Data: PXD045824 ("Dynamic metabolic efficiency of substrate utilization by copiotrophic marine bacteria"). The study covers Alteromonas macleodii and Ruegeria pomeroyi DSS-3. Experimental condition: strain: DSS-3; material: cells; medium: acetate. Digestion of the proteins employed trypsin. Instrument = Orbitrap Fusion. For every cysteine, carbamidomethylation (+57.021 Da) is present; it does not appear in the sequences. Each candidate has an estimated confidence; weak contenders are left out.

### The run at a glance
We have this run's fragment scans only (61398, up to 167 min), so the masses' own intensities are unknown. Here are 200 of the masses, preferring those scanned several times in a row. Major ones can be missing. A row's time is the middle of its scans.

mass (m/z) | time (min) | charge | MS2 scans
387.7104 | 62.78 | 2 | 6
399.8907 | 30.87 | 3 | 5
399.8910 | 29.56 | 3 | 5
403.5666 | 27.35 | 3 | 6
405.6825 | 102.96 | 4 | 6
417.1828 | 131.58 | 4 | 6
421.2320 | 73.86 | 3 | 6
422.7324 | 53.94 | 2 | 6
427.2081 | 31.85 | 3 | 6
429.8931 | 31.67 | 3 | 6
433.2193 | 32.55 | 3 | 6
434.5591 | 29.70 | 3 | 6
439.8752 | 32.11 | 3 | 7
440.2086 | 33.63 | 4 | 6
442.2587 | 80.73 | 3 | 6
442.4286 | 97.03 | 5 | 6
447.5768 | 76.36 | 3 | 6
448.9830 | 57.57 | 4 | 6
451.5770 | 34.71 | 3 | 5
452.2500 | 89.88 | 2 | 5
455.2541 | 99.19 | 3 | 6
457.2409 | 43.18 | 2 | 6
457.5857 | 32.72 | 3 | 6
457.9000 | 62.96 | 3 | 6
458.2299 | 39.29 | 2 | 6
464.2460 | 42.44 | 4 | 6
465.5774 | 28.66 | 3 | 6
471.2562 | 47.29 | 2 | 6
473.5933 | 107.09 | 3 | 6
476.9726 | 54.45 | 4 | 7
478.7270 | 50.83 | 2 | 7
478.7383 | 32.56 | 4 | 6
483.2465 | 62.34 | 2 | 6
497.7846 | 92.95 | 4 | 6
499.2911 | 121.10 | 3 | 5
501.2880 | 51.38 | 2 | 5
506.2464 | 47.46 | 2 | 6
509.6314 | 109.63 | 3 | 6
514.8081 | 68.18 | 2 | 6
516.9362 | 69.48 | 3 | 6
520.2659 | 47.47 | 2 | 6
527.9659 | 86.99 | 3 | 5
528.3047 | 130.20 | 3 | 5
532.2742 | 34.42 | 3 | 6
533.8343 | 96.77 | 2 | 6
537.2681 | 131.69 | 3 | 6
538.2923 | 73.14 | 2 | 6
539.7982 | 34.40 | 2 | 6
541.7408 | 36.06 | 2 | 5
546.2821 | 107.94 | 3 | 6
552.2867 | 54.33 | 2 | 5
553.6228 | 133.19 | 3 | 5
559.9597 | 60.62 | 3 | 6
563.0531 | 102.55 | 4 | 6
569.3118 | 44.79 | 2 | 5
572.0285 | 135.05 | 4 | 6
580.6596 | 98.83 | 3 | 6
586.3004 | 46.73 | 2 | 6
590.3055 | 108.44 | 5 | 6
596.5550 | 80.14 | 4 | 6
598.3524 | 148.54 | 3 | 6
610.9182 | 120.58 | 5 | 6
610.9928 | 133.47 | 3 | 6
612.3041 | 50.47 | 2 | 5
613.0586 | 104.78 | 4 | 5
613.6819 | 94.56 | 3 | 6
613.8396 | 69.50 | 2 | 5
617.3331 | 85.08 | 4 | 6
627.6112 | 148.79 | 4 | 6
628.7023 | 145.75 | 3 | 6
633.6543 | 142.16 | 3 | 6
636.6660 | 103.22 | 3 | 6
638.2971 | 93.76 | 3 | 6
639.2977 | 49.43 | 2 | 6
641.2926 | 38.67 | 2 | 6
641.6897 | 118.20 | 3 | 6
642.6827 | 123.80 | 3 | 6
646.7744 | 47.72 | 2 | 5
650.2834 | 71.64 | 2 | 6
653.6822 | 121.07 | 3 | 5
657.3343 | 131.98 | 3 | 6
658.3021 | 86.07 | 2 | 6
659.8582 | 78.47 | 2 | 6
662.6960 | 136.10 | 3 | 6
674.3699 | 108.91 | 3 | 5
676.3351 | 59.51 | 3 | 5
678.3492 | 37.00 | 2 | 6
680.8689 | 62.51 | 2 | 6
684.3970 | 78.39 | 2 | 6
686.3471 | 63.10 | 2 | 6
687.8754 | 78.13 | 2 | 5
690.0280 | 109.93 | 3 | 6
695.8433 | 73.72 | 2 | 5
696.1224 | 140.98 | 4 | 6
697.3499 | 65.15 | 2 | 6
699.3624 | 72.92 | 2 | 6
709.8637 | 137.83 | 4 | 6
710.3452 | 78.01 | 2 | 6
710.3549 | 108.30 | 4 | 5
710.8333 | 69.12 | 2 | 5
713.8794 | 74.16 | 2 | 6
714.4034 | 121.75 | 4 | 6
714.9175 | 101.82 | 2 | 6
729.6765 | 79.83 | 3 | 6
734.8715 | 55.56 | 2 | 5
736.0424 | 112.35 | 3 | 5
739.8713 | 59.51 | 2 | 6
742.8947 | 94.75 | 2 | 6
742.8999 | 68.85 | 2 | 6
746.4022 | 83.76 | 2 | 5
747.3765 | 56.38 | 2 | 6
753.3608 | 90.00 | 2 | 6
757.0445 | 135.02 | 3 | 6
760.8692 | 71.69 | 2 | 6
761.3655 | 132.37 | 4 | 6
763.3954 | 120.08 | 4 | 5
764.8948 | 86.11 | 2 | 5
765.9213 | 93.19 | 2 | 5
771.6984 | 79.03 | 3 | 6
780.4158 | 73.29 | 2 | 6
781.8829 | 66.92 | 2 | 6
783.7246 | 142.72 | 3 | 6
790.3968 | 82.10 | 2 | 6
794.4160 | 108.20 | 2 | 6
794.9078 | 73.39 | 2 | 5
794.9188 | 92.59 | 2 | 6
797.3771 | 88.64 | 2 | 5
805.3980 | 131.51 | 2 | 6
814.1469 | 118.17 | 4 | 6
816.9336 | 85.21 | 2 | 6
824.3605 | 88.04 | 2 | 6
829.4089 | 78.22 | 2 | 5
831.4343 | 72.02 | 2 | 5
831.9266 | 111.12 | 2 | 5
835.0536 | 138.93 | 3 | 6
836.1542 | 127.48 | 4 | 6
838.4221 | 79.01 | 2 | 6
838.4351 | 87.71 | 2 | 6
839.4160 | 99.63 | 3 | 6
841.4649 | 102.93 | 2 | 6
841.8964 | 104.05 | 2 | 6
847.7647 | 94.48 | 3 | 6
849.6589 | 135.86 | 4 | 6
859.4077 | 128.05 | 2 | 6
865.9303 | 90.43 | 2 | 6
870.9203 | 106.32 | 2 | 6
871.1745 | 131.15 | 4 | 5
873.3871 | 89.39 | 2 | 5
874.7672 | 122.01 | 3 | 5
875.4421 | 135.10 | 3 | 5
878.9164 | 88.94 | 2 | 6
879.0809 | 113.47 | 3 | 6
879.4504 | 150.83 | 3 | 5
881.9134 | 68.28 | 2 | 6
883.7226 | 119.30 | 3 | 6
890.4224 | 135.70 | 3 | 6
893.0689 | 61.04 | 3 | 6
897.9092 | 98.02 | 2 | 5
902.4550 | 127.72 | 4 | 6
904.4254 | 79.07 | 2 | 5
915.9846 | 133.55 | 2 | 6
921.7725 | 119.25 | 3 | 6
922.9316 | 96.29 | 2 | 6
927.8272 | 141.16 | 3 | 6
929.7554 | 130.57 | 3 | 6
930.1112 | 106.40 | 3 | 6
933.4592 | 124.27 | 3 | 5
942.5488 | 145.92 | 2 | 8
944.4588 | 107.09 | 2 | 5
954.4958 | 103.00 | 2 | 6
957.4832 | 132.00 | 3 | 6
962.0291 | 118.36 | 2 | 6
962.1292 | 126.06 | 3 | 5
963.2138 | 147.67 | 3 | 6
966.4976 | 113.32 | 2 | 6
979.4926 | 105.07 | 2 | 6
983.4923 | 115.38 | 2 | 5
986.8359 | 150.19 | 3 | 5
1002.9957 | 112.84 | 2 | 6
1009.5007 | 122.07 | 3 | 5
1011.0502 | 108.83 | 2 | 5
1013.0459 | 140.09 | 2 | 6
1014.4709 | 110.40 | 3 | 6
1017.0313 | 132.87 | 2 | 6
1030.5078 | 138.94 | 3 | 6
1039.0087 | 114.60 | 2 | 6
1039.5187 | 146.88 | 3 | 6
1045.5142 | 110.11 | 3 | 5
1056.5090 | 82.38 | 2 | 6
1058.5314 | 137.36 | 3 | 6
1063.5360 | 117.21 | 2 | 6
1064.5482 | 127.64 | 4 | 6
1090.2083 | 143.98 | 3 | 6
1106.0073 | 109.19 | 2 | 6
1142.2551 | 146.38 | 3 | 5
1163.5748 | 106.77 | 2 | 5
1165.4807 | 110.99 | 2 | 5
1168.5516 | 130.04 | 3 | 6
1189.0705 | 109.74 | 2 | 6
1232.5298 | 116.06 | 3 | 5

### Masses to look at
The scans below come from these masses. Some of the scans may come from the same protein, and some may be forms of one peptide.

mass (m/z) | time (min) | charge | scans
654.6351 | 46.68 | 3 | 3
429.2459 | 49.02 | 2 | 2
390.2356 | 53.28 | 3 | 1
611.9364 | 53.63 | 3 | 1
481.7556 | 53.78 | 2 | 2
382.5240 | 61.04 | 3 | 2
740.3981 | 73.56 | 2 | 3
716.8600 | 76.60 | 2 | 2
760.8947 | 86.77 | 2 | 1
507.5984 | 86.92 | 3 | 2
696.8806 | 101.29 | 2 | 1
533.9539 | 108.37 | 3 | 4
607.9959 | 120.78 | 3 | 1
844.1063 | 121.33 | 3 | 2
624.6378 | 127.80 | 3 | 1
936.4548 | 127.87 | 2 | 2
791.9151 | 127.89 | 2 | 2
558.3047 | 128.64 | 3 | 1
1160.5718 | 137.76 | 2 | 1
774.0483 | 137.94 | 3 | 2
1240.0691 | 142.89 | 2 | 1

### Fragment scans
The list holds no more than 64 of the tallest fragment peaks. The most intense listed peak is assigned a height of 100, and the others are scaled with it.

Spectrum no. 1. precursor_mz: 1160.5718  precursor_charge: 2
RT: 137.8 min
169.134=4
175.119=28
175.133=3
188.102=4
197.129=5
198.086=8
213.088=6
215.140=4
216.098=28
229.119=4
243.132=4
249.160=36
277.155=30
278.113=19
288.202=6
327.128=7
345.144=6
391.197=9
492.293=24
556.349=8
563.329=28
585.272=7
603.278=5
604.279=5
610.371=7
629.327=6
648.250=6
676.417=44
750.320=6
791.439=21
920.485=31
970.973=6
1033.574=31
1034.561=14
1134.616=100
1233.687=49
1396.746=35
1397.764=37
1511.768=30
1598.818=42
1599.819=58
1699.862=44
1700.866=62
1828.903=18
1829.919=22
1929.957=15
Peptide candidates:
- LYNTETSDYVTLEDIAGFIR (99%)
From: Polyhydroxyalkanoate synthesis repressor PhaR (SPO1294, Q5LTW6)
Annotation: 175.12 (y1), 288.20 (y2), 492.29 (y4), 563.33 (y5), 676.42 (y6), 791.44 (y7), 920.49 (y8), 1033.57 (y9), 1134.62 (y10), 1233.69 (y11), 1396.75 (y12), 1511.77 (y13), 1598.82 (y14), 1699.86 (y15), 1828.90 (y16), 1929.96 (y17), 277.16 (b2), 391.20 (b3), 603.28 (b5-H2O), 249.16 (a2), 188.10 (NT-CO internal), 197.13 (TL-H2O internal), 198.09 (NT-H2O internal), 215.14 (TL internal), 216.10 (NT internal), 229.12 (DI internal), 243.13 (LE internal), 278.11 (YN internal), 327.13 (NTE-H2O internal), 345.14 (NTE internal), 1599.82 (y14 M+1), 1700.87 (y15 M+1), 1829.92 (y16 M+1)

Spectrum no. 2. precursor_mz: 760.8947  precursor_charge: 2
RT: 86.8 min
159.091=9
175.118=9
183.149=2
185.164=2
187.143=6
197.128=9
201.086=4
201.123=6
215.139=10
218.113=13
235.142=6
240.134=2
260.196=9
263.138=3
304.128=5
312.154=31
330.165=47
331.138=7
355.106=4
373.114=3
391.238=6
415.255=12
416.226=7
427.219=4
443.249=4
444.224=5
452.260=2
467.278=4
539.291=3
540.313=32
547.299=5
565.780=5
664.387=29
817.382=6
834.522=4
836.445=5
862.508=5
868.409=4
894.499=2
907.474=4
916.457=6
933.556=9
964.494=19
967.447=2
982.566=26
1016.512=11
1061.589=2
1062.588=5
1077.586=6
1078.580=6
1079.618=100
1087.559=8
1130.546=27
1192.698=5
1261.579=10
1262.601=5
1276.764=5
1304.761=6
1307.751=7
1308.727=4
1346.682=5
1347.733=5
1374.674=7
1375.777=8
Peptide candidates:
- ISGWLGAGDPAHLAR (90%)
From: Phospholipase, patatin-like family (SPO2064, Q5LRR1)
Annotation: 175.12 (y1), 664.39 (y6), 907.47 (y9), 964.49 (y10), 1077.59 (y11), 539.29 (y11²⁺), 201.12 (b2), 444.22 (b4), 1346.68 (b14), 240.13 (b3-H2O), 416.23 (a4), 159.09 (imm W), 1078.58 (y11 M+1)
Apparently also in the isolation window: LTDLPPTRPLSIAQ/2 at m/z 761.43, with 215.14 (b2), 218.11 (y2), 330.17 (b3), 443.25 (b4), 894.50 (b8), 982.57 (y9), 1079.62 (y10), 1192.70 (y11), 1304.76 (b12)

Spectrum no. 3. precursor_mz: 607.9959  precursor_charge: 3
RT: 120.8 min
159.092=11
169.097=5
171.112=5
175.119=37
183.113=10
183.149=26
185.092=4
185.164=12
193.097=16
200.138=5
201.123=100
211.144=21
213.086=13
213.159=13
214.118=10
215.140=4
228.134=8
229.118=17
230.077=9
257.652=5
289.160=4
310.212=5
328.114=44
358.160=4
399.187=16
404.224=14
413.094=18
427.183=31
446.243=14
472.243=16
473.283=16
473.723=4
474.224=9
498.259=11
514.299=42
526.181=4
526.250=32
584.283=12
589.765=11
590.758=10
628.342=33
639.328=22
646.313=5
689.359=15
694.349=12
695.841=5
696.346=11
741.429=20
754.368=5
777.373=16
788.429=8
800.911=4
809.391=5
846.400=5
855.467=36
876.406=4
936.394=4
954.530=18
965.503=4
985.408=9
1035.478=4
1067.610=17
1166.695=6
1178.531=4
Peptide candidates:
- DLPDDVVIVNINPLER picked at isotope +1 (99%)
From: Phospholipase, patatin-like family (SPO2064, Q5LRR1)
Annotation: 175.12 (y1), 514.30 (y4), 257.65 (y4²⁺), 628.34 (y5), 741.43 (y6), 855.47 (y7), 954.53 (y8), 1067.61 (y9), 1166.70 (y10), 229.12 (b2), 754.37 (b7), 788.43 (y14-NH3²⁺), 201.12 (a2), 328.11 (PDD internal), 427.18 (PDDV internal), 526.25 (PDDVV internal)

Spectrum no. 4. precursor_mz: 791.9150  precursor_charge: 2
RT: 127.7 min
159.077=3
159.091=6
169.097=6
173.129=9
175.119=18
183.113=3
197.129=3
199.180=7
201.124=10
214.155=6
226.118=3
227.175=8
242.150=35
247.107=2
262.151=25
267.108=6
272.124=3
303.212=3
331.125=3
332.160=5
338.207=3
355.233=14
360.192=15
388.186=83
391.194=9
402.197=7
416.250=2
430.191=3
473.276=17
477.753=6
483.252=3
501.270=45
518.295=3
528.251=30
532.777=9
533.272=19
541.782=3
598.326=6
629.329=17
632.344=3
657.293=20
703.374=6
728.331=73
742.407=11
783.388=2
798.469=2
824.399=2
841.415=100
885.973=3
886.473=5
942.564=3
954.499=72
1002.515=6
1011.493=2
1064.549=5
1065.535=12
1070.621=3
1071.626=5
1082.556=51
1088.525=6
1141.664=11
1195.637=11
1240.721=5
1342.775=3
Peptide candidates:
- [-17.0265]-QYLLQIIAEHESR (99%)
From: Polyhydroxyalkanoate synthesis repressor PhaR (SPO1294, Q5LTW6)
Annotation: 175.12 (y1), 262.15 (y2), 391.19 (y3), 528.25 (y4), 657.29 (y5), 728.33 (y6), 841.42 (y7), 954.50 (y8), 477.75 (y8²⁺), 1082.56 (y9), 541.78 (y9²⁺), 1195.64 (y10), 598.33 (y10²⁺), 388.19 (b3), 501.27 (b4), 629.33 (b5), 742.41 (b6), 1064.55 (y9-H2O), 1065.54 (y9-NH3), 532.78 (y9-H2O²⁺), 533.27 (y9-NH3²⁺), 247.11 (a2), 360.19 (a3), 473.28 (a4), 199.18 (LL-CO internal), 214.16 (LQ-CO internal), 227.18 (LL internal), 242.15 (LQ internal), 267.11 (EH internal), 355.23 (LLQ internal), 518.30 (YLLQ internal)

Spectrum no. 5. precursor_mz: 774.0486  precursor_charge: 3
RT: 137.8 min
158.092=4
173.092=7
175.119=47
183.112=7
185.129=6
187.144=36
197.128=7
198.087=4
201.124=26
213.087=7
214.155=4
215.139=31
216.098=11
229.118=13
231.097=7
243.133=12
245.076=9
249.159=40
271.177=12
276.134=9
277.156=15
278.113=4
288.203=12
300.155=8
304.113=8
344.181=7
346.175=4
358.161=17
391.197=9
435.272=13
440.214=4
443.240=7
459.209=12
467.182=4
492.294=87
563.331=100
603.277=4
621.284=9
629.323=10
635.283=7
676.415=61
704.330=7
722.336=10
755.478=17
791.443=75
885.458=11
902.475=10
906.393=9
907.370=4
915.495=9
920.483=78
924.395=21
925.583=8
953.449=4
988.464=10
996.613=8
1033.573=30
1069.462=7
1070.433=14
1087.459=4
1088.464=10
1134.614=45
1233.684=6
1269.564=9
The same neutral mass as scan 1, in a different charge state and at about the same time. Recurring here: scan 1's y4, y5, y6, y7, y8, y9, y10 and y11.
Peptide candidates:
- LYNTETSDYVTLEDIAGFIR (99%)
From: Polyhydroxyalkanoate synthesis repressor PhaR (SPO1294, Q5LTW6)
Annotation: 175.12 (y1), 288.20 (y2), 435.27 (y3), 492.29 (y4), 563.33 (y5), 676.42 (y6), 791.44 (y7), 920.48 (y8), 1033.57 (y9), 1134.61 (y10), 1233.68 (y11), 277.16 (b2), 391.20 (b3), 621.28 (b5), 722.34 (b6), 924.40 (b8), 1087.46 (b9), 158.09 (y1-NH3), 271.18 (y2-NH3), 902.48 (y8-H2O), 603.28 (b5-H2O), 704.33 (b6-H2O), 906.39 (b8-H2O), 907.37 (b8-NH3), 1070.43 (b9-NH3), 1269.56 (b11-H2O), 249.16 (a2), 183.11 (VT-H2O internal), 185.13 (IA internal), 187.14 (TL-CO internal), 197.13 (TL-H2O internal), 198.09 (NT-H2O internal), 201.12 (VT internal), 213.09 (TE-H2O internal), 215.14 (TL internal), 216.10 (NT internal), 229.12 (DI internal), 231.10 (TE internal), 243.13 (LE internal), 245.08 (ED internal), 276.13 (AGF internal), 278.11 (YN internal), 300.16 (DIA internal), 304.11 (TSD internal), 344.18 (TLE internal), 358.16 (LED internal), 459.21 (TLED internal)

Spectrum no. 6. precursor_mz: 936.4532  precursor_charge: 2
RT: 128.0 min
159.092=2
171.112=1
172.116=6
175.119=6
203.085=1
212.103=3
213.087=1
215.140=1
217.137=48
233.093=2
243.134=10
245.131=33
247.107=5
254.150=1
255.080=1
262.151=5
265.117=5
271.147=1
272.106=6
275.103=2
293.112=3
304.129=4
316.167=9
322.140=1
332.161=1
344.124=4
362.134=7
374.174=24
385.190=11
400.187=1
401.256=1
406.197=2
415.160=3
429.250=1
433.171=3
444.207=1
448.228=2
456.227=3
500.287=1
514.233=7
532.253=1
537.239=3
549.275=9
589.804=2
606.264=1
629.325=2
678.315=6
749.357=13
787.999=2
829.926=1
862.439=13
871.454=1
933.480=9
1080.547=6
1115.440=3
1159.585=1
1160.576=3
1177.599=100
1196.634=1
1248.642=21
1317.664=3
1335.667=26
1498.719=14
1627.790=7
Peptide candidates:
- MLEYSAPFALAETWSR (99%)
From: Phospholipase, patatin-like family (SPO2064, Q5LRR1)
Annotation: 175.12 (y1), 262.15 (y2), 448.23 (y3), 549.28 (y4), 678.32 (y5), 749.36 (y6), 862.44 (y7), 933.48 (y8), 1080.55 (y9), 1177.60 (y10), 1248.64 (y11), 1335.67 (y12), 1498.72 (y13), 1627.79 (y14), 245.13 (b2), 374.17 (b3), 537.24 (b4), 532.25 (y4-NH3), 1159.59 (y10-H2O), 1160.58 (y10-NH3), 1317.66 (y12-H2O), 606.26 (b5-H2O), 217.14 (a2), 215.14 (LE-CO internal), 243.13 (LE internal), 265.12 (EY-CO internal), 275.10 (EY-H2O internal), 293.11 (EY internal), 304.13 (YSA-H2O internal), 316.17 (APF internal), 322.14 (YSA internal), 406.20 (LEY internal), 429.25 (PFAL internal), 500.29 (PFALA internal), 629.33 (PFALAE internal), 159.09 (imm W)

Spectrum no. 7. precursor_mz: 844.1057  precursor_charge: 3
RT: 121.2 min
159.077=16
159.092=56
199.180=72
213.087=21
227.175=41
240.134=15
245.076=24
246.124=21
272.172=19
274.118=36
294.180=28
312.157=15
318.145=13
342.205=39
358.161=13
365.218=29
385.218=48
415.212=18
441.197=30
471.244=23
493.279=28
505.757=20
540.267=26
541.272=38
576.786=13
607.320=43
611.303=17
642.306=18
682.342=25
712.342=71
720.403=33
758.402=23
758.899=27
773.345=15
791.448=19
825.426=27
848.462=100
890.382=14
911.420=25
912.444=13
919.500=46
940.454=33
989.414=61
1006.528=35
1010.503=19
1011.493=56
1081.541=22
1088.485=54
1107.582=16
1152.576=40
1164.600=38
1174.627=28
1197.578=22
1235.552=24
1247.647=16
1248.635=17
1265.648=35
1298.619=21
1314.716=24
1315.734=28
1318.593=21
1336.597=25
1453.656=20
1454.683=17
Peptide candidates:
- LLDEPDVEVAAITGTSAGALNGAAFK (99%)
From: Phospholipase, patatin-like family (SPO2064, Q5LRR1)
Annotation: 294.18 (y2), 365.22 (y3), 493.28 (y5), 607.32 (y6), 720.40 (y7), 791.45 (y8), 848.46 (y9), 919.50 (y10), 1006.53 (y11), 1107.58 (y12), 1164.60 (y13), 227.18 (b2), 342.21 (b3), 471.24 (b4), 1010.50 (b9), 1081.54 (b10), 1152.58 (b11), 1247.65 (b12-H2O), 199.18 (a2), 1265.65 (prec²⁺), 159.08 (TG internal), 213.09 (PD internal), 245.08 (DE internal), 312.16 (PDV internal), 358.16 (LDE internal), 441.20 (EPDV internal), 540.27 (PDVEV internal), 611.30 (PDVEVA internal)
Apparently also in the isolation window: RLDPCMSEVFTWADLPEAHMK/3 at m/z 845.06, with 385.22 (b3), 415.21 (y3), 642.31 (b5), 712.34 (y6), 773.35 (b6), 825.43 (y7), 940.45 (y8), 989.41 (b8), 1011.49 (y9), 1088.49 (b9), 1197.58 (y10), 1235.55 (b10), 1298.62 (y11), 1336.60 (b11)

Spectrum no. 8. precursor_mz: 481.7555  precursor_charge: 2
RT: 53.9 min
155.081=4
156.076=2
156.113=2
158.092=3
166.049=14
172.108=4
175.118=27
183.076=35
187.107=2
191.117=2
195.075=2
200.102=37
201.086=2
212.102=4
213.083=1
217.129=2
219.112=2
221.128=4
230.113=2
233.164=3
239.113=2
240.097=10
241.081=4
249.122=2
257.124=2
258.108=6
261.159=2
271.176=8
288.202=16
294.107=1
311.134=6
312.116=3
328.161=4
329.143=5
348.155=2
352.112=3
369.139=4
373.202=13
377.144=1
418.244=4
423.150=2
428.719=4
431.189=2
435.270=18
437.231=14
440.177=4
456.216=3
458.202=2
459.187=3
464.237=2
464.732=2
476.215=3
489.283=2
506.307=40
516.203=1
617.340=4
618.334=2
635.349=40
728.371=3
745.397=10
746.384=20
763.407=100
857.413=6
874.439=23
Peptide candidates:
- AQQEAFIR (99%)
From: Polyhydroxyalkanoate synthesis repressor PhaR (SPO1294, Q5LTW6)
Annotation: 175.12 (y1), 288.20 (y2), 435.27 (y3), 506.31 (y4), 635.35 (y5), 763.41 (y6), 200.10 (b2), 328.16 (b3), 158.09 (y1-NH3), 271.18 (y2-NH3), 418.24 (y3-NH3), 489.28 (y4-NH3), 617.34 (y5-H2O), 745.40 (y6-H2O), 746.38 (y6-NH3), 373.20 (y6-H2O²⁺), 874.44 (y7-NH3), 437.23 (y7-H2O²⁺), 183.08 (b2-NH3), 311.13 (b3-NH3), 440.18 (b4-NH3), 172.11 (a2), 191.12 (AF-CO internal), 201.09 (EA internal), 219.11 (AF internal), 230.11 (QE-CO internal), 233.16 (FI-CO internal), 240.10 (QE-H2O internal), 257.12 (QQ internal), 258.11 (QE internal), 261.16 (FI internal), 329.14 (QEA internal), 348.16 (EAF internal), 476.22 (QEAF internal)

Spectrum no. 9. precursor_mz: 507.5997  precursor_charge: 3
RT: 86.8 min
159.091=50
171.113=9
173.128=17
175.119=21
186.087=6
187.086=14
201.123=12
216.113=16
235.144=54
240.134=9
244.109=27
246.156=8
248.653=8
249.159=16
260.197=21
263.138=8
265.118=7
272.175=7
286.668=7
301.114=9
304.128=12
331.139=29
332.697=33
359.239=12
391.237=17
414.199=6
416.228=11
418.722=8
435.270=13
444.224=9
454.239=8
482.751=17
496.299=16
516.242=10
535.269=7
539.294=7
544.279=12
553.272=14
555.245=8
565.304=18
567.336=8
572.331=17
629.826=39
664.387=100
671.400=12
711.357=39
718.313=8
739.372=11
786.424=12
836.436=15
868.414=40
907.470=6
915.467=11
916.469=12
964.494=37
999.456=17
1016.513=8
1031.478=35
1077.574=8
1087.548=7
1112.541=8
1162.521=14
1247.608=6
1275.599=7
The same neutral mass as scan 2, in a different charge state and at about the same time. Shared peaks include scan 2's b2, b4, y1, y6, y9, y10, y11 and y11²⁺.
Peptide candidates:
- ISGWLGAGDPAHLAR (90%)
From: Phospholipase, patatin-like family (SPO2064, Q5LRR1)
Annotation: 175.12 (y1), 246.16 (y2), 359.24 (y3), 496.30 (y4), 248.65 (y4²⁺), 567.34 (y5), 664.39 (y6), 332.70 (y6²⁺), 836.44 (y8), 418.72 (y8²⁺), 907.47 (y9), 454.24 (y9²⁺), 964.49 (y10), 482.75 (y10²⁺), 1077.57 (y11), 539.29 (y11²⁺), 201.12 (b2), 444.22 (b4), 240.13 (b3-H2O), 173.13 (a2), 416.23 (a4), 186.09 (GAG internal), 301.11 (GAGD internal), 331.14 (SGW internal), 159.09 (imm W)
Apparently also in the isolation window: GTYLATEDVHFIR/3 at m/z 507.93, with 435.27 (y3), 572.33 (y4), 671.40 (y5), 786.42 (y6), 915.47 (y7), 1016.51 (y8), 1087.55 (y9)

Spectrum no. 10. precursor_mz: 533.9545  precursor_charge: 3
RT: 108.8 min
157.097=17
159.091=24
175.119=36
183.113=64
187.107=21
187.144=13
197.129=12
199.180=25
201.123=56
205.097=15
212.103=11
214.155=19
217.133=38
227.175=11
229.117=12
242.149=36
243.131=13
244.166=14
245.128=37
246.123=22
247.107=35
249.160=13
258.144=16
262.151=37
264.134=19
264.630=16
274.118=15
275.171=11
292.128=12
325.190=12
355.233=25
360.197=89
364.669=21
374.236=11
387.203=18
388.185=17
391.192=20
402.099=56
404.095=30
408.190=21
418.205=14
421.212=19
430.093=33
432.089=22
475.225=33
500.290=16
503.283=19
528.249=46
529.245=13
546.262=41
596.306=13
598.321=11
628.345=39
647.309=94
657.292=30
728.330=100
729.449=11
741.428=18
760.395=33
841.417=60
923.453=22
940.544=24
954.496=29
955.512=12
Against scan 4, the neutral mass is about 17.03 Da heavier. The peaks in common include that scan's y2, y3, y4, y5, y6, y7, y8 and y10²⁺.
Peptide candidates:
- QYLLQIIAEHESR (99%)
From: Polyhydroxyalkanoate synthesis repressor PhaR (SPO1294, Q5LTW6)
Annotation: 175.12 (y1), 262.15 (y2), 391.19 (y3), 528.25 (y4), 264.63 (y4²⁺), 657.29 (y5), 728.33 (y6), 364.67 (y6²⁺), 841.42 (y7), 421.21 (y7²⁺), 954.50 (y8), 598.32 (y10²⁺), 292.13 (b2), 274.12 (b2-H2O), 387.20 (b3-H2O), 388.19 (b3-NH3), 500.29 (b4-H2O), 628.35 (b5-H2O), 741.43 (b6-H2O), 264.13 (a2), 355.23 (LLQ internal)
Apparently also in the isolation window: GVFGAPFYITADGQR/3 at m/z 533.60, with 157.10 (b2), 360.20 (y3), 475.23 (y4), 546.26 (y5), 647.31 (y6), 760.40 (y7), 923.45 (y8)

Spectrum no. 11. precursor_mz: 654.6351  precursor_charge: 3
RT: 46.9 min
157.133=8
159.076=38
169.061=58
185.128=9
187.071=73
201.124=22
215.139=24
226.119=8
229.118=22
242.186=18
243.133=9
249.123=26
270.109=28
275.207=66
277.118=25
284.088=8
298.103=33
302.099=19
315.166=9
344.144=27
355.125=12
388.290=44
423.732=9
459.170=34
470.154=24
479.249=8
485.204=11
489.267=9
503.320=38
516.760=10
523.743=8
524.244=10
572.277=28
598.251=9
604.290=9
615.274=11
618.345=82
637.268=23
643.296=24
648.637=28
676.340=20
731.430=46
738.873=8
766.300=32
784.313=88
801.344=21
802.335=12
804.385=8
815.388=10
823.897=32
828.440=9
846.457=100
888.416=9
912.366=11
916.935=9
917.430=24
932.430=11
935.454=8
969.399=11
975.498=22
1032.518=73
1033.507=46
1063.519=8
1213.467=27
Peptide candidates:
- EGEGDKGEQGEDLDDIKK (99%)
From: Polyhydroxyalkanoate synthesis repressor PhaR (SPO1294, Q5LTW6)
Annotation: 275.21 (y2), 388.29 (y3), 503.32 (y4), 618.35 (y5), 731.43 (y6), 846.46 (y7), 423.73 (y7²⁺), 975.50 (y8), 1032.52 (y9), 516.76 (y9²⁺), 823.90 (y15²⁺), 888.42 (y16²⁺), 916.94 (y17²⁺), 187.07 (b2), 828.44 (y7-H2O), 479.25 (y8-H2O²⁺), 572.28 (y10-NH3²⁺), 815.39 (y15-NH3²⁺), 169.06 (b2-H2O), 298.10 (b3-H2O), 355.13 (b4-H2O), 470.15 (b5-H2O), 598.25 (b6-H2O), 784.31 (b8-H2O), 912.37 (b9-H2O), 969.40 (b10-H2O), 485.20 (b10-H2O²⁺), 1213.47 (b12-H2O), 159.08 (a2), 648.64 (prec-H2O³⁺), 201.12 (DL-CO internal), 229.12 (DL internal), 242.19 (IK internal), 284.09 (EGD-H2O internal), 302.10 (EGD internal), 315.17 (KGE internal), 344.14 (DLD internal), 459.17 (DLDD internal)

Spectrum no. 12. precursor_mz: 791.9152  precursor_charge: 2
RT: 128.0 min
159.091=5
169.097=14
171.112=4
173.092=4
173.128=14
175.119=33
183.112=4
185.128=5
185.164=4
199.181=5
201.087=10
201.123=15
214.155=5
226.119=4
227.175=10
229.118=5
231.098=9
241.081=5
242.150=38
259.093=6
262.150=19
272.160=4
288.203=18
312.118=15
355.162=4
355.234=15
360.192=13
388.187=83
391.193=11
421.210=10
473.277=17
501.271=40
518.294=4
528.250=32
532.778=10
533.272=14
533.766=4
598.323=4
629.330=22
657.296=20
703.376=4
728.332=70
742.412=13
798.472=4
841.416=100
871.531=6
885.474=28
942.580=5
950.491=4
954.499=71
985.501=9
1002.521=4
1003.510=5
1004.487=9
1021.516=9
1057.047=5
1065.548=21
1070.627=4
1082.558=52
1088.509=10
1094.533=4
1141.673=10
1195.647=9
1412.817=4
The same precursor as scan 4 and at about the same time. The peaks in common include that scan's y4, y5, y6, y7, y8, y9, y10 and y10²⁺.
Peptide candidates:
- [-17.0265]-QYLLQIIAEHESR (99%)
From: Polyhydroxyalkanoate synthesis repressor PhaR (SPO1294, Q5LTW6)
Annotation: 175.12 (y1), 262.15 (y2), 391.19 (y3), 528.25 (y4), 657.30 (y5), 728.33 (y6), 841.42 (y7), 421.21 (y7²⁺), 954.50 (y8), 1082.56 (y9), 1195.65 (y10), 598.32 (y10²⁺), 388.19 (b3), 501.27 (b4), 629.33 (b5), 742.41 (b6), 532.78 (y9-H2O²⁺), 533.27 (y9-NH3²⁺), 360.19 (a3), 473.28 (a4), 173.09 (AE-CO internal), 185.13 (IA internal), 199.18 (LL-CO internal), 201.09 (AE internal), 214.16 (LQ-CO internal), 227.18 (LL internal), 242.15 (LQ internal), 355.23 (LLQ internal), 518.29 (YLLQ internal)

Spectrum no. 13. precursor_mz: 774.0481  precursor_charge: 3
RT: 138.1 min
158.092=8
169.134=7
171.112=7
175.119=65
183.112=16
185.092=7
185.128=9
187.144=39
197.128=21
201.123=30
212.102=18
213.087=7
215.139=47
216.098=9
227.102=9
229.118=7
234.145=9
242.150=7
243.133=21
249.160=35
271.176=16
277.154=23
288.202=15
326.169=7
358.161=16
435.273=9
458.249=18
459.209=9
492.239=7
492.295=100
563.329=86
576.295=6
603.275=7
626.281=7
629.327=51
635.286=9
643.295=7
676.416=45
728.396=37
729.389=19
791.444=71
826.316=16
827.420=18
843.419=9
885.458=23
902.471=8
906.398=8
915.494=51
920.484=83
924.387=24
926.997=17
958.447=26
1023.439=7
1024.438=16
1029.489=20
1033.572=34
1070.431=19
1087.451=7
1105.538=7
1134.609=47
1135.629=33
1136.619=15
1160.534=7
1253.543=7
The same precursor as scan 5 and at about the same time. The peaks in common include that scan's y3, y4, y5, y6, y7, y8, y9 and y10.
Peptide candidates:
- LYNTETSDYVTLEDIAGFIR (99%)
From: Polyhydroxyalkanoate synthesis repressor PhaR (SPO1294, Q5LTW6)
Annotation: 175.12 (y1), 288.20 (y2), 435.27 (y3), 492.30 (y4), 563.33 (y5), 676.42 (y6), 791.44 (y7), 920.48 (y8), 1033.57 (y9), 1134.61 (y10), 277.15 (b2), 492.24 (b4), 924.39 (b8), 1087.45 (b9), 158.09 (y1-NH3), 271.18 (y2-NH3), 902.47 (y8-H2O), 603.28 (b5-H2O), 906.40 (b8-H2O), 1070.43 (b9-NH3), 249.16 (a2), 183.11 (VT-H2O internal), 185.13 (IA internal), 187.14 (TL-CO internal), 197.13 (TL-H2O internal), 201.12 (VT internal), 215.14 (TL internal), 216.10 (NT internal), 229.12 (DI internal), 242.15 (IAG internal), 243.13 (LE internal), 358.16 (LED internal), 459.21 (TLED internal)

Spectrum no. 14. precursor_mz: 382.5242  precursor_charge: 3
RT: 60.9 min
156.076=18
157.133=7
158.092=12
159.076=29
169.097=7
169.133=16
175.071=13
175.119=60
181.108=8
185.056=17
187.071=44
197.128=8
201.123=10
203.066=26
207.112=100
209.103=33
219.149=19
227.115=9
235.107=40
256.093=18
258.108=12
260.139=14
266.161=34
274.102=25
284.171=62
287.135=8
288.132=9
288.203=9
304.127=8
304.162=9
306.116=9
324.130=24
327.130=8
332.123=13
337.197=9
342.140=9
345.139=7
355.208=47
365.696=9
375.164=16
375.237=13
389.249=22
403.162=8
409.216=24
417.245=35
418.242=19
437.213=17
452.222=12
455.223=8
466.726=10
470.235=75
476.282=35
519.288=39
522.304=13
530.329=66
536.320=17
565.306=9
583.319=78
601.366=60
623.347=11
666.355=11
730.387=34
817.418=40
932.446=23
Peptide candidates:
- AAADSFLDAHK (99%)
From: Phospholipase, patatin-like family (SPO2064, Q5LRR1)
Annotation: 284.17 (y2), 355.21 (y3), 470.24 (y4), 583.32 (y5), 730.39 (y6), 365.70 (y6²⁺), 817.42 (y7), 409.22 (y7²⁺), 932.45 (y8), 466.73 (y8²⁺), 266.16 (y2-H2O), 337.20 (y3-H2O), 452.22 (y4-H2O), 565.31 (y5-H2O), 256.09 (ADS-H2O internal), 258.11 (AAD internal), 274.10 (ADS internal), 324.13 (DAH internal), 345.14 (AADS internal), 437.21 (LDAH internal)

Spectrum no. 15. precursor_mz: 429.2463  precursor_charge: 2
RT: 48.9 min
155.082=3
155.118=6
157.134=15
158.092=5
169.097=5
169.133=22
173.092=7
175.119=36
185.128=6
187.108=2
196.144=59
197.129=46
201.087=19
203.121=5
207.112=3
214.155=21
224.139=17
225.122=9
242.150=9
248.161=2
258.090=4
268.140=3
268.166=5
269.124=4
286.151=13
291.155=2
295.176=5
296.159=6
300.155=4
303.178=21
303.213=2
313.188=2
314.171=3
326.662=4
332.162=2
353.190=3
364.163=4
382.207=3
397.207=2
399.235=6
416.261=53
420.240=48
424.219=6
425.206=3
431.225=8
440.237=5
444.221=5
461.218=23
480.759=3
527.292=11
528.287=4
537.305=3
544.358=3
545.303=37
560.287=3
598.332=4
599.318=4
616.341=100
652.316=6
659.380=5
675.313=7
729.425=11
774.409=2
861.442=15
Peptide candidates:
- QLAELQR (99%)
From: Polyhydroxyalkanoate synthesis repressor PhaR (SPO1294, Q5LTW6)
Annotation: 175.12 (y1), 303.18 (y2), 416.26 (y3), 545.30 (y4), 616.34 (y5), 729.43 (y6), 242.15 (b2), 313.19 (b3), 158.09 (y1-NH3), 286.15 (y2-NH3), 399.24 (y3-NH3), 527.29 (y4-H2O), 598.33 (y5-H2O), 599.32 (y5-NH3), 224.14 (b2-H2O), 225.12 (b2-NH3), 295.18 (b3-H2O), 296.16 (b3-NH3), 424.22 (b4-H2O), 425.21 (b4-NH3), 537.31 (b5-H2O), 214.16 (a2), 420.24 (prec-H2O²⁺), 157.13 (LA-CO internal), 173.09 (AE-CO internal), 185.13 (LA internal), 201.09 (AE internal), 314.17 (LAE internal)
Apparently also in the isolation window: AGVPVSDDQIKR/3 at m/z 428.90, with 303.21 (y2), 544.36 (y4), 659.38 (y5), 774.41 (y6), 861.44 (y7)

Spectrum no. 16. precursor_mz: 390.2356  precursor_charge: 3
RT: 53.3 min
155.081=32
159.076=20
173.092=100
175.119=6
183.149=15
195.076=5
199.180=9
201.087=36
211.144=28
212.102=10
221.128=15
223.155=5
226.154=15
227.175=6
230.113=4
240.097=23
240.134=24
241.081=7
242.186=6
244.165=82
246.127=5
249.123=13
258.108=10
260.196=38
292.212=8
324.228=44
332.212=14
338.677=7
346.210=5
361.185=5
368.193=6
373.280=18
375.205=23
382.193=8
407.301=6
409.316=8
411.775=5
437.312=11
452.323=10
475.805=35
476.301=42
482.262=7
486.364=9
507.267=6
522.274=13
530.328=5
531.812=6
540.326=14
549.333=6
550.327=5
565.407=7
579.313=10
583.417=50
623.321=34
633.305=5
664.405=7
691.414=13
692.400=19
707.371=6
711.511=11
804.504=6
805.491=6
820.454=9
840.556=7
Peptide candidates:
- AEQEKPLLIK (99%)
From: Polyhydroxyalkanoate synthesis repressor PhaR (SPO1294, Q5LTW6)
Annotation: 260.20 (y2), 373.28 (y3), 486.36 (y4), 583.42 (y5), 292.21 (y5²⁺), 711.51 (y6), 840.56 (y7), 549.33 (y9²⁺), 201.09 (b2), 242.19 (y2-H2O), 411.78 (y7-H2O²⁺), 475.81 (y8-H2O²⁺), 476.30 (y8-NH3²⁺), 540.33 (y9-H2O²⁺), 173.09 (a2), 324.23 (PLL internal), 437.31 (PLLI internal), 452.32 (KPLL internal)

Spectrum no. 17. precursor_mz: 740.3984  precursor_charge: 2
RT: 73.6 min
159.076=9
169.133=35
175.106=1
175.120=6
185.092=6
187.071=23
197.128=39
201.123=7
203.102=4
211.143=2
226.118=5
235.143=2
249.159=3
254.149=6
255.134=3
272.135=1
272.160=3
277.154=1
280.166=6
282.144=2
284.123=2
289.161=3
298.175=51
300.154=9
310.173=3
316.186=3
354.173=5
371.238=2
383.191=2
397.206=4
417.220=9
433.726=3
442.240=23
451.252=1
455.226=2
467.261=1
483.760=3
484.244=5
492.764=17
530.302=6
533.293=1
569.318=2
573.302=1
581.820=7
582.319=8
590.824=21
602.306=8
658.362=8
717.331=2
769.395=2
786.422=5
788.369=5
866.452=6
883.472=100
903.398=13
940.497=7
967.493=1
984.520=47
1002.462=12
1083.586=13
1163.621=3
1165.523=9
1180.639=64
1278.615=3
Peptide candidates:
- DALPVTPQQIQNR (99%)
From: Phospholipase, patatin-like family (SPO2064, Q5LRR1)
Annotation: 175.12 (y1), 289.16 (y2), 417.22 (y3), 530.30 (y4), 658.36 (y5), 786.42 (y6), 883.47 (y7), 442.24 (y7²⁺), 984.52 (y8), 492.76 (y8²⁺), 1083.59 (y9), 1180.64 (y10), 590.82 (y10²⁺), 187.07 (b2), 300.15 (b3), 397.21 (b4), 272.14 (y2-NH3), 769.40 (y6-NH3), 866.45 (y7-NH3), 433.73 (y7-NH3²⁺), 967.49 (y8-NH3), 483.76 (y8-H2O²⁺), 533.29 (y9-H2O²⁺), 1163.62 (y10-NH3), 581.82 (y10-H2O²⁺), 282.14 (b3-H2O), 159.08 (a2), 272.16 (a3), 169.13 (PV-CO internal), 197.13 (PV internal), 201.12 (VT internal), 211.14 (LP internal), 226.12 (PQ internal), 280.17 (PVT-H2O internal), 298.18 (PVT internal), 455.23 (TPQQ internal), 467.26 (PQQI internal), 582.32 (y10-H2O²⁺ M+1)

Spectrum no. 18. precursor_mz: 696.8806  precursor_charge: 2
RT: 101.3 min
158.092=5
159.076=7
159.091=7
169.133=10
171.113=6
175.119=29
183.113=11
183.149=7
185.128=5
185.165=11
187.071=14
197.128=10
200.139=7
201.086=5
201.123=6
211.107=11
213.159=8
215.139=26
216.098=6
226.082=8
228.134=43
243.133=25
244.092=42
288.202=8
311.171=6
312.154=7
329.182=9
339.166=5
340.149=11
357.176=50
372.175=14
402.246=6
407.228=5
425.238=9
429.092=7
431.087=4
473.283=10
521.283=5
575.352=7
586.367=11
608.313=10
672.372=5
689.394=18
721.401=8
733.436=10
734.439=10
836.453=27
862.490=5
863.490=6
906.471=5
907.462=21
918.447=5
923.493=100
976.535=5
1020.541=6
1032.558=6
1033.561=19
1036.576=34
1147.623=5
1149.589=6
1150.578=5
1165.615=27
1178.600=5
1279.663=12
Peptide candidates:
- INEISFNSSLLR (99%)
From: Phospholipase, patatin-like family (SPO2064, Q5LRR1)
Annotation: 175.12 (y1), 288.20 (y2), 575.35 (y5), 689.39 (y6), 836.45 (y7), 923.49 (y8), 1036.58 (y9), 1165.62 (y10), 1279.66 (y11), 228.13 (b2), 357.18 (b3), 158.09 (y1-NH3), 672.37 (y6-NH3), 906.47 (y8-NH3), 211.11 (b2-NH3), 339.17 (b3-H2O), 340.15 (b3-NH3), 200.14 (a2), 329.18 (a3), 183.11 (IS-H2O internal), 201.12 (IS internal), 215.14 (EI-CO internal), 216.10 (NE-CO internal), 226.08 (NE-H2O internal), 243.13 (EI internal), 244.09 (NE internal)

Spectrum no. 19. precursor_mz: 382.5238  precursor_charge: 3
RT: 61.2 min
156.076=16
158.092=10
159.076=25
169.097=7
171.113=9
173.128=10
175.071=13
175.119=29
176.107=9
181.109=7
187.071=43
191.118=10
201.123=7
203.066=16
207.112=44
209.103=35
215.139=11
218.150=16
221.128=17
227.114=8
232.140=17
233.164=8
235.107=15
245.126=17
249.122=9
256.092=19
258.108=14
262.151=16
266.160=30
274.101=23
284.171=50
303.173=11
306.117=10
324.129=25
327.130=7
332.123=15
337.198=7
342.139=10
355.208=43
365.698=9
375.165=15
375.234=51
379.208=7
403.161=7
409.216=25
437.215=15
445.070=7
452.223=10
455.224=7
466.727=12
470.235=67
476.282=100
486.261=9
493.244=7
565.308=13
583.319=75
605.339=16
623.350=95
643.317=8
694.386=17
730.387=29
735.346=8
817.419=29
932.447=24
Same precursor as scan 14 and at about the same time. Shared peaks include that scan's y4, y5, y6, y6²⁺, y7, y7²⁺, y8 and y8²⁺.
Peptide candidates:
- AAADSFLDAHK (99%)
From: Phospholipase, patatin-like family (SPO2064, Q5LRR1)
Annotation: 284.17 (y2), 355.21 (y3), 470.24 (y4), 583.32 (y5), 730.39 (y6), 365.70 (y6²⁺), 817.42 (y7), 409.22 (y7²⁺), 932.45 (y8), 466.73 (y8²⁺), 266.16 (y2-H2O), 337.20 (y3-H2O), 452.22 (y4-H2O), 565.31 (y5-H2O), 493.24 (y9-H2O²⁺), 256.09 (ADS-H2O internal), 258.11 (AAD internal), 274.10 (ADS internal), 324.13 (DAH internal), 437.22 (LDAH internal)
Apparently also in the isolation window: AAFTLSR/2 at m/z 383.22, with 175.12 (y1), 262.15 (y2), 375.23 (y3), 476.28 (y4), 623.35 (y5), 694.39 (y6)

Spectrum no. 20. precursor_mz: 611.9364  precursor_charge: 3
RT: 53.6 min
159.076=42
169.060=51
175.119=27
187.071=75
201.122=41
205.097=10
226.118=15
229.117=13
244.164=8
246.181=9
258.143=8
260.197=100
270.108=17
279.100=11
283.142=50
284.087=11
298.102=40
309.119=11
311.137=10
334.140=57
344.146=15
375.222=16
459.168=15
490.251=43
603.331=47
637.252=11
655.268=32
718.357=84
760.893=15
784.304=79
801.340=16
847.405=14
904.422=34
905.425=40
Compared with scan 11, the neutral mass is about 128.10 Da lighter. The peaks in common include that scan's b2. Moved by the same mass: scan 11's y3 to 260.20 (y2 here), y4 to 375.22 (y3 here), y5 to 490.25 (y4 here), y6 to 603.33 (y5 here), y7 to 718.36 (y6 here).
Peptide candidates:
- EGEGDKGEQGEDLDDIK (99%)
From: Polyhydroxyalkanoate synthesis repressor PhaR (SPO1294, Q5LTW6)
Annotation: 260.20 (y2), 375.22 (y3), 490.25 (y4), 603.33 (y5), 718.36 (y6), 847.41 (y7), 904.42 (y8), 187.07 (b2), 169.06 (b2-H2O), 298.10 (b3-H2O), 655.27 (b7-H2O), 784.30 (b8-H2O), 159.08 (a2), 201.12 (DL-CO internal), 229.12 (DL internal), 344.15 (DLD internal), 459.17 (DLDD internal)

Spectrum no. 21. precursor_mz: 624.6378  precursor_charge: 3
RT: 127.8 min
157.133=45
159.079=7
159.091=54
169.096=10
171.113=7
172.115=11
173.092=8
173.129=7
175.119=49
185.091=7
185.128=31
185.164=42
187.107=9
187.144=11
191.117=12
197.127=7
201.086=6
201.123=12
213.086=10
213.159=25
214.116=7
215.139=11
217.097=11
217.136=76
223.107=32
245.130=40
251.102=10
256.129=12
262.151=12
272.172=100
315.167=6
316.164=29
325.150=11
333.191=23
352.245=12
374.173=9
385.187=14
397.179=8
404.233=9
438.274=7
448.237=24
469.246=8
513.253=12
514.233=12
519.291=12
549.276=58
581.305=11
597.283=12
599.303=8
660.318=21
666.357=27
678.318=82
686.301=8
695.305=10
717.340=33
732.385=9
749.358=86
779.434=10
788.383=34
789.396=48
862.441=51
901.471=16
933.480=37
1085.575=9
Same neutral mass as scan 6, in a different charge state and at about the same time. Recurring here: scan 6's b3, y1, y2, y4, y5, y6, y7 and y8.
Peptide candidates:
- MLEYSAPFALAETWSR (99%)
From: Phospholipase, patatin-like family (SPO2064, Q5LRR1)
Annotation: 175.12 (y1), 262.15 (y2), 549.28 (y4), 678.32 (y5), 749.36 (y6), 862.44 (y7), 933.48 (y8), 245.13 (b2), 374.17 (b3), 695.31 (b6), 217.14 (a2), 157.13 (AL-CO internal), 169.10 (AP internal), 173.09 (AE-CO internal), 185.13 (AL internal), 201.09 (AE internal), 223.11 (YS-CO internal), 251.10 (YS internal), 256.13 (SAP internal), 316.16 (APF internal), 159.09 (imm W)

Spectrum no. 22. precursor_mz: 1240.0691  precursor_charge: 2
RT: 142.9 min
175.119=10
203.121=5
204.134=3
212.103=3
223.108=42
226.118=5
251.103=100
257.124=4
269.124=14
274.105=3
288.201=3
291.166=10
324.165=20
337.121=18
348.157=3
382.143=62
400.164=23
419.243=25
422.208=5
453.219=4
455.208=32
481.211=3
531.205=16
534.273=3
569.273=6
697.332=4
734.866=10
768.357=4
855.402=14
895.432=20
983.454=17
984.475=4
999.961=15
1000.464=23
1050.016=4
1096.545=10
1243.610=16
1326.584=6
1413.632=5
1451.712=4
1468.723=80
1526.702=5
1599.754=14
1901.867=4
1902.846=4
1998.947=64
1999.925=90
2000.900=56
Peptide candidates:
- SYMVPGGGMMPQFLQSSFDMLR (99%)
From: Polyhydroxyalkanoate synthesis repressor PhaR (SPO1294, Q5LTW6)
Annotation: 175.12 (y1), 288.20 (y2), 419.24 (y3), 534.27 (y4), 855.40 (y7), 983.45 (y8), 1096.55 (y9), 1243.61 (y10), 1468.72 (y12), 734.87 (y12²⁺), 1599.75 (y13), 1901.87 (y17), 999.96 (y18²⁺), 251.10 (b2), 382.14 (b3), 481.21 (b4), 223.11 (a2), 453.22 (a4), 212.10 (PGG internal), 226.12 (PQ internal), 269.12 (PGGG internal), 400.16 (PGGGM internal), 531.21 (PGGGMM internal), 1000.46 (y18²⁺ M+1)
Apparently also in the isolation window: ISDEETDVTLSADAETFQQILSGEMNPTGAFMSGK/3 at m/z 1240.57, with 204.13 (y2), 291.17 (y3), 422.21 (y4), 569.27 (y5), 697.33 (y7), 895.43 (y9), 1326.58 (y13), 1526.70 (y15)

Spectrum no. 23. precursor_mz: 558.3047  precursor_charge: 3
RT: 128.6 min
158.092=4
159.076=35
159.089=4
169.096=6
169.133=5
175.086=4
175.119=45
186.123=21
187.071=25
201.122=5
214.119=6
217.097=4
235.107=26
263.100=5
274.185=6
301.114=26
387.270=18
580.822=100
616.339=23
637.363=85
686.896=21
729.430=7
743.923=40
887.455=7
Peptide candidates: no peptide assigned

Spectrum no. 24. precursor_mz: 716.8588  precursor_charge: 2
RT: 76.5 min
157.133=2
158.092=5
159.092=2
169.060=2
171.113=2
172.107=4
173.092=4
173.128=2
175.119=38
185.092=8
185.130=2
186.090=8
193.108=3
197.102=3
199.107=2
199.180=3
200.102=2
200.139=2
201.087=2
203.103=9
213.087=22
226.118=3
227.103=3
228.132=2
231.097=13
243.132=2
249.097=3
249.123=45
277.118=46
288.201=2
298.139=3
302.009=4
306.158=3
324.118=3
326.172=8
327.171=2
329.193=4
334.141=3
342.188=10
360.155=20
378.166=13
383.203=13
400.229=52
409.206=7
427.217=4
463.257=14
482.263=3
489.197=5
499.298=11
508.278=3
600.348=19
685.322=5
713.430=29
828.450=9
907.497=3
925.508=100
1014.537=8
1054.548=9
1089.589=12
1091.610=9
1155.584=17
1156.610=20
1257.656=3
Peptide candidates: unassigned

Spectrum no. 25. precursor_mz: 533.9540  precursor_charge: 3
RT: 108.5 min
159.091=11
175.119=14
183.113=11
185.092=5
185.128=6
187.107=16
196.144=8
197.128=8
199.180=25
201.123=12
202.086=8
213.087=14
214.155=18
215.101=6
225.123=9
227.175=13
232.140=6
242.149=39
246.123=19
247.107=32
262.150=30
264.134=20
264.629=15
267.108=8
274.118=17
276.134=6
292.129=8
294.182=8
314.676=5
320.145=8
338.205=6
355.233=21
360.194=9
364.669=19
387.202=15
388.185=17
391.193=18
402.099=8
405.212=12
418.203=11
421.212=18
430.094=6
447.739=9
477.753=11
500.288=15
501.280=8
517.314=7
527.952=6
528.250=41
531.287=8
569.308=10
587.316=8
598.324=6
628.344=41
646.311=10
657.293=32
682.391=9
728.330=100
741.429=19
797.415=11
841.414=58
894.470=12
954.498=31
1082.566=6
Same precursor as scan 10 and at about the same time. Shared peaks include that scan's y4²⁺, y5, y6, y6²⁺, y7, y7²⁺, y8 and y10²⁺.
Peptide candidates:
- QYLLQIIAEHESR (99%)
From: Polyhydroxyalkanoate synthesis repressor PhaR (SPO1294, Q5LTW6)
Annotation: 175.12 (y1), 262.15 (y2), 391.19 (y3), 528.25 (y4), 264.63 (y4²⁺), 657.29 (y5), 728.33 (y6), 364.67 (y6²⁺), 841.41 (y7), 421.21 (y7²⁺), 954.50 (y8), 477.75 (y8²⁺), 1082.57 (y9), 598.32 (y10²⁺), 292.13 (b2), 405.21 (b3), 320.15 (y5-H2O²⁺), 274.12 (b2-H2O), 387.20 (b3-H2O), 388.19 (b3-NH3), 500.29 (b4-H2O), 628.34 (b5-H2O), 741.43 (b6-H2O), 264.13 (a2), 527.95 (prec-H2O³⁺), 185.13 (IA internal), 199.18 (LL-CO internal), 214.16 (LQ-CO internal), 227.18 (LL internal), 242.15 (LQ internal), 267.11 (EH internal), 355.23 (LLQ internal)

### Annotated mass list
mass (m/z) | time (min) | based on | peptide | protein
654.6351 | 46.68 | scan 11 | EGEGDKGEQGEDLDDIKK | Polyhydroxyalkanoate synthesis repressor PhaR (Q5LTW6)
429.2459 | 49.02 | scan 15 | QLAELQR | Polyhydroxyalkanoate synthesis repressor PhaR (Q5LTW6)
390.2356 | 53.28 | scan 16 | AEQEKPLLIK | Polyhydroxyalkanoate synthesis repressor PhaR (Q5LTW6)
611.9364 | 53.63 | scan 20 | EGEGDKGEQGEDLDDIK | Polyhydroxyalkanoate synthesis repressor PhaR (Q5LTW6)
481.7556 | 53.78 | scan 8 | AQQEAFIR | Polyhydroxyalkanoate synthesis repressor PhaR (Q5LTW6)
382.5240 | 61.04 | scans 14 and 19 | AAADSFLDAHK | Phospholipase, patatin-like family (Q5LRR1)
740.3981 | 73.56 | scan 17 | DALPVTPQQIQNR | Phospholipase, patatin-like family (Q5LRR1)
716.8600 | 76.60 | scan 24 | no label | -
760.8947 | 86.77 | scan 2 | ISGWLGAGDPAHLAR | Phospholipase, patatin-like family (Q5LRR1)
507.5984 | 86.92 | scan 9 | ISGWLGAGDPAHLAR | Phospholipase, patatin-like family (Q5LRR1)
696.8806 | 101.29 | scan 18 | INEISFNSSLLR | Phospholipase, patatin-like family (Q5LRR1)
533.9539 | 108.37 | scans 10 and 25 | QYLLQIIAEHESR | Polyhydroxyalkanoate synthesis repressor PhaR (Q5LTW6)
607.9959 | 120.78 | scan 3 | DLPDDVVIVNINPLER picked at isotope +1 | Phospholipase, patatin-like family (Q5LRR1)
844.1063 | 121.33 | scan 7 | LLDEPDVEVAAITGTSAGALNGAAFK | Phospholipase, patatin-like family (Q5LRR1)
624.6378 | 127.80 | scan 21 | MLEYSAPFALAETWSR | Phospholipase, patatin-like family (Q5LRR1)
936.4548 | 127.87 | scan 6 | MLEYSAPFALAETWSR | Phospholipase, patatin-like family (Q5LRR1)
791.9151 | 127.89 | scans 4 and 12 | [-17.0265]-QYLLQIIAEHESR | Polyhydroxyalkanoate synthesis repressor PhaR (Q5LTW6)
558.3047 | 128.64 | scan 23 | no label | -
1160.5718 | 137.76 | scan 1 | LYNTETSDYVTLEDIAGFIR | Polyhydroxyalkanoate synthesis repressor PhaR (Q5LTW6)
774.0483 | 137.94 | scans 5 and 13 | LYNTETSDYVTLEDIAGFIR | Polyhydroxyalkanoate synthesis repressor PhaR (Q5LTW6)
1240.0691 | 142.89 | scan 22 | SYMVPGGGMMPQFLQSSFDMLR | Polyhydroxyalkanoate synthesis repressor PhaR (Q5LTW6)

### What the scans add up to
- Scans 1, 4, 5, 8, 10, 11, 12, 13, 15, 16, 20, 22 and 25: 8 peptides of Polyhydroxyalkanoate synthesis repressor PhaR (SPO1294, Q5LTW6). These scans cover residues 2-11, 18-37, 56-68, 84-105, 132-139 and 155-179 of its 185 residues.
- Scans 2, 3, 6, 7, 9, 14, 17, 18, 19 and 21: 7 peptides of Phospholipase, patatin-like family (SPO2064, Q5LRR1). These scans cover residues 27-52, 82-112, 216-256 and 317-327 of its 343 residues.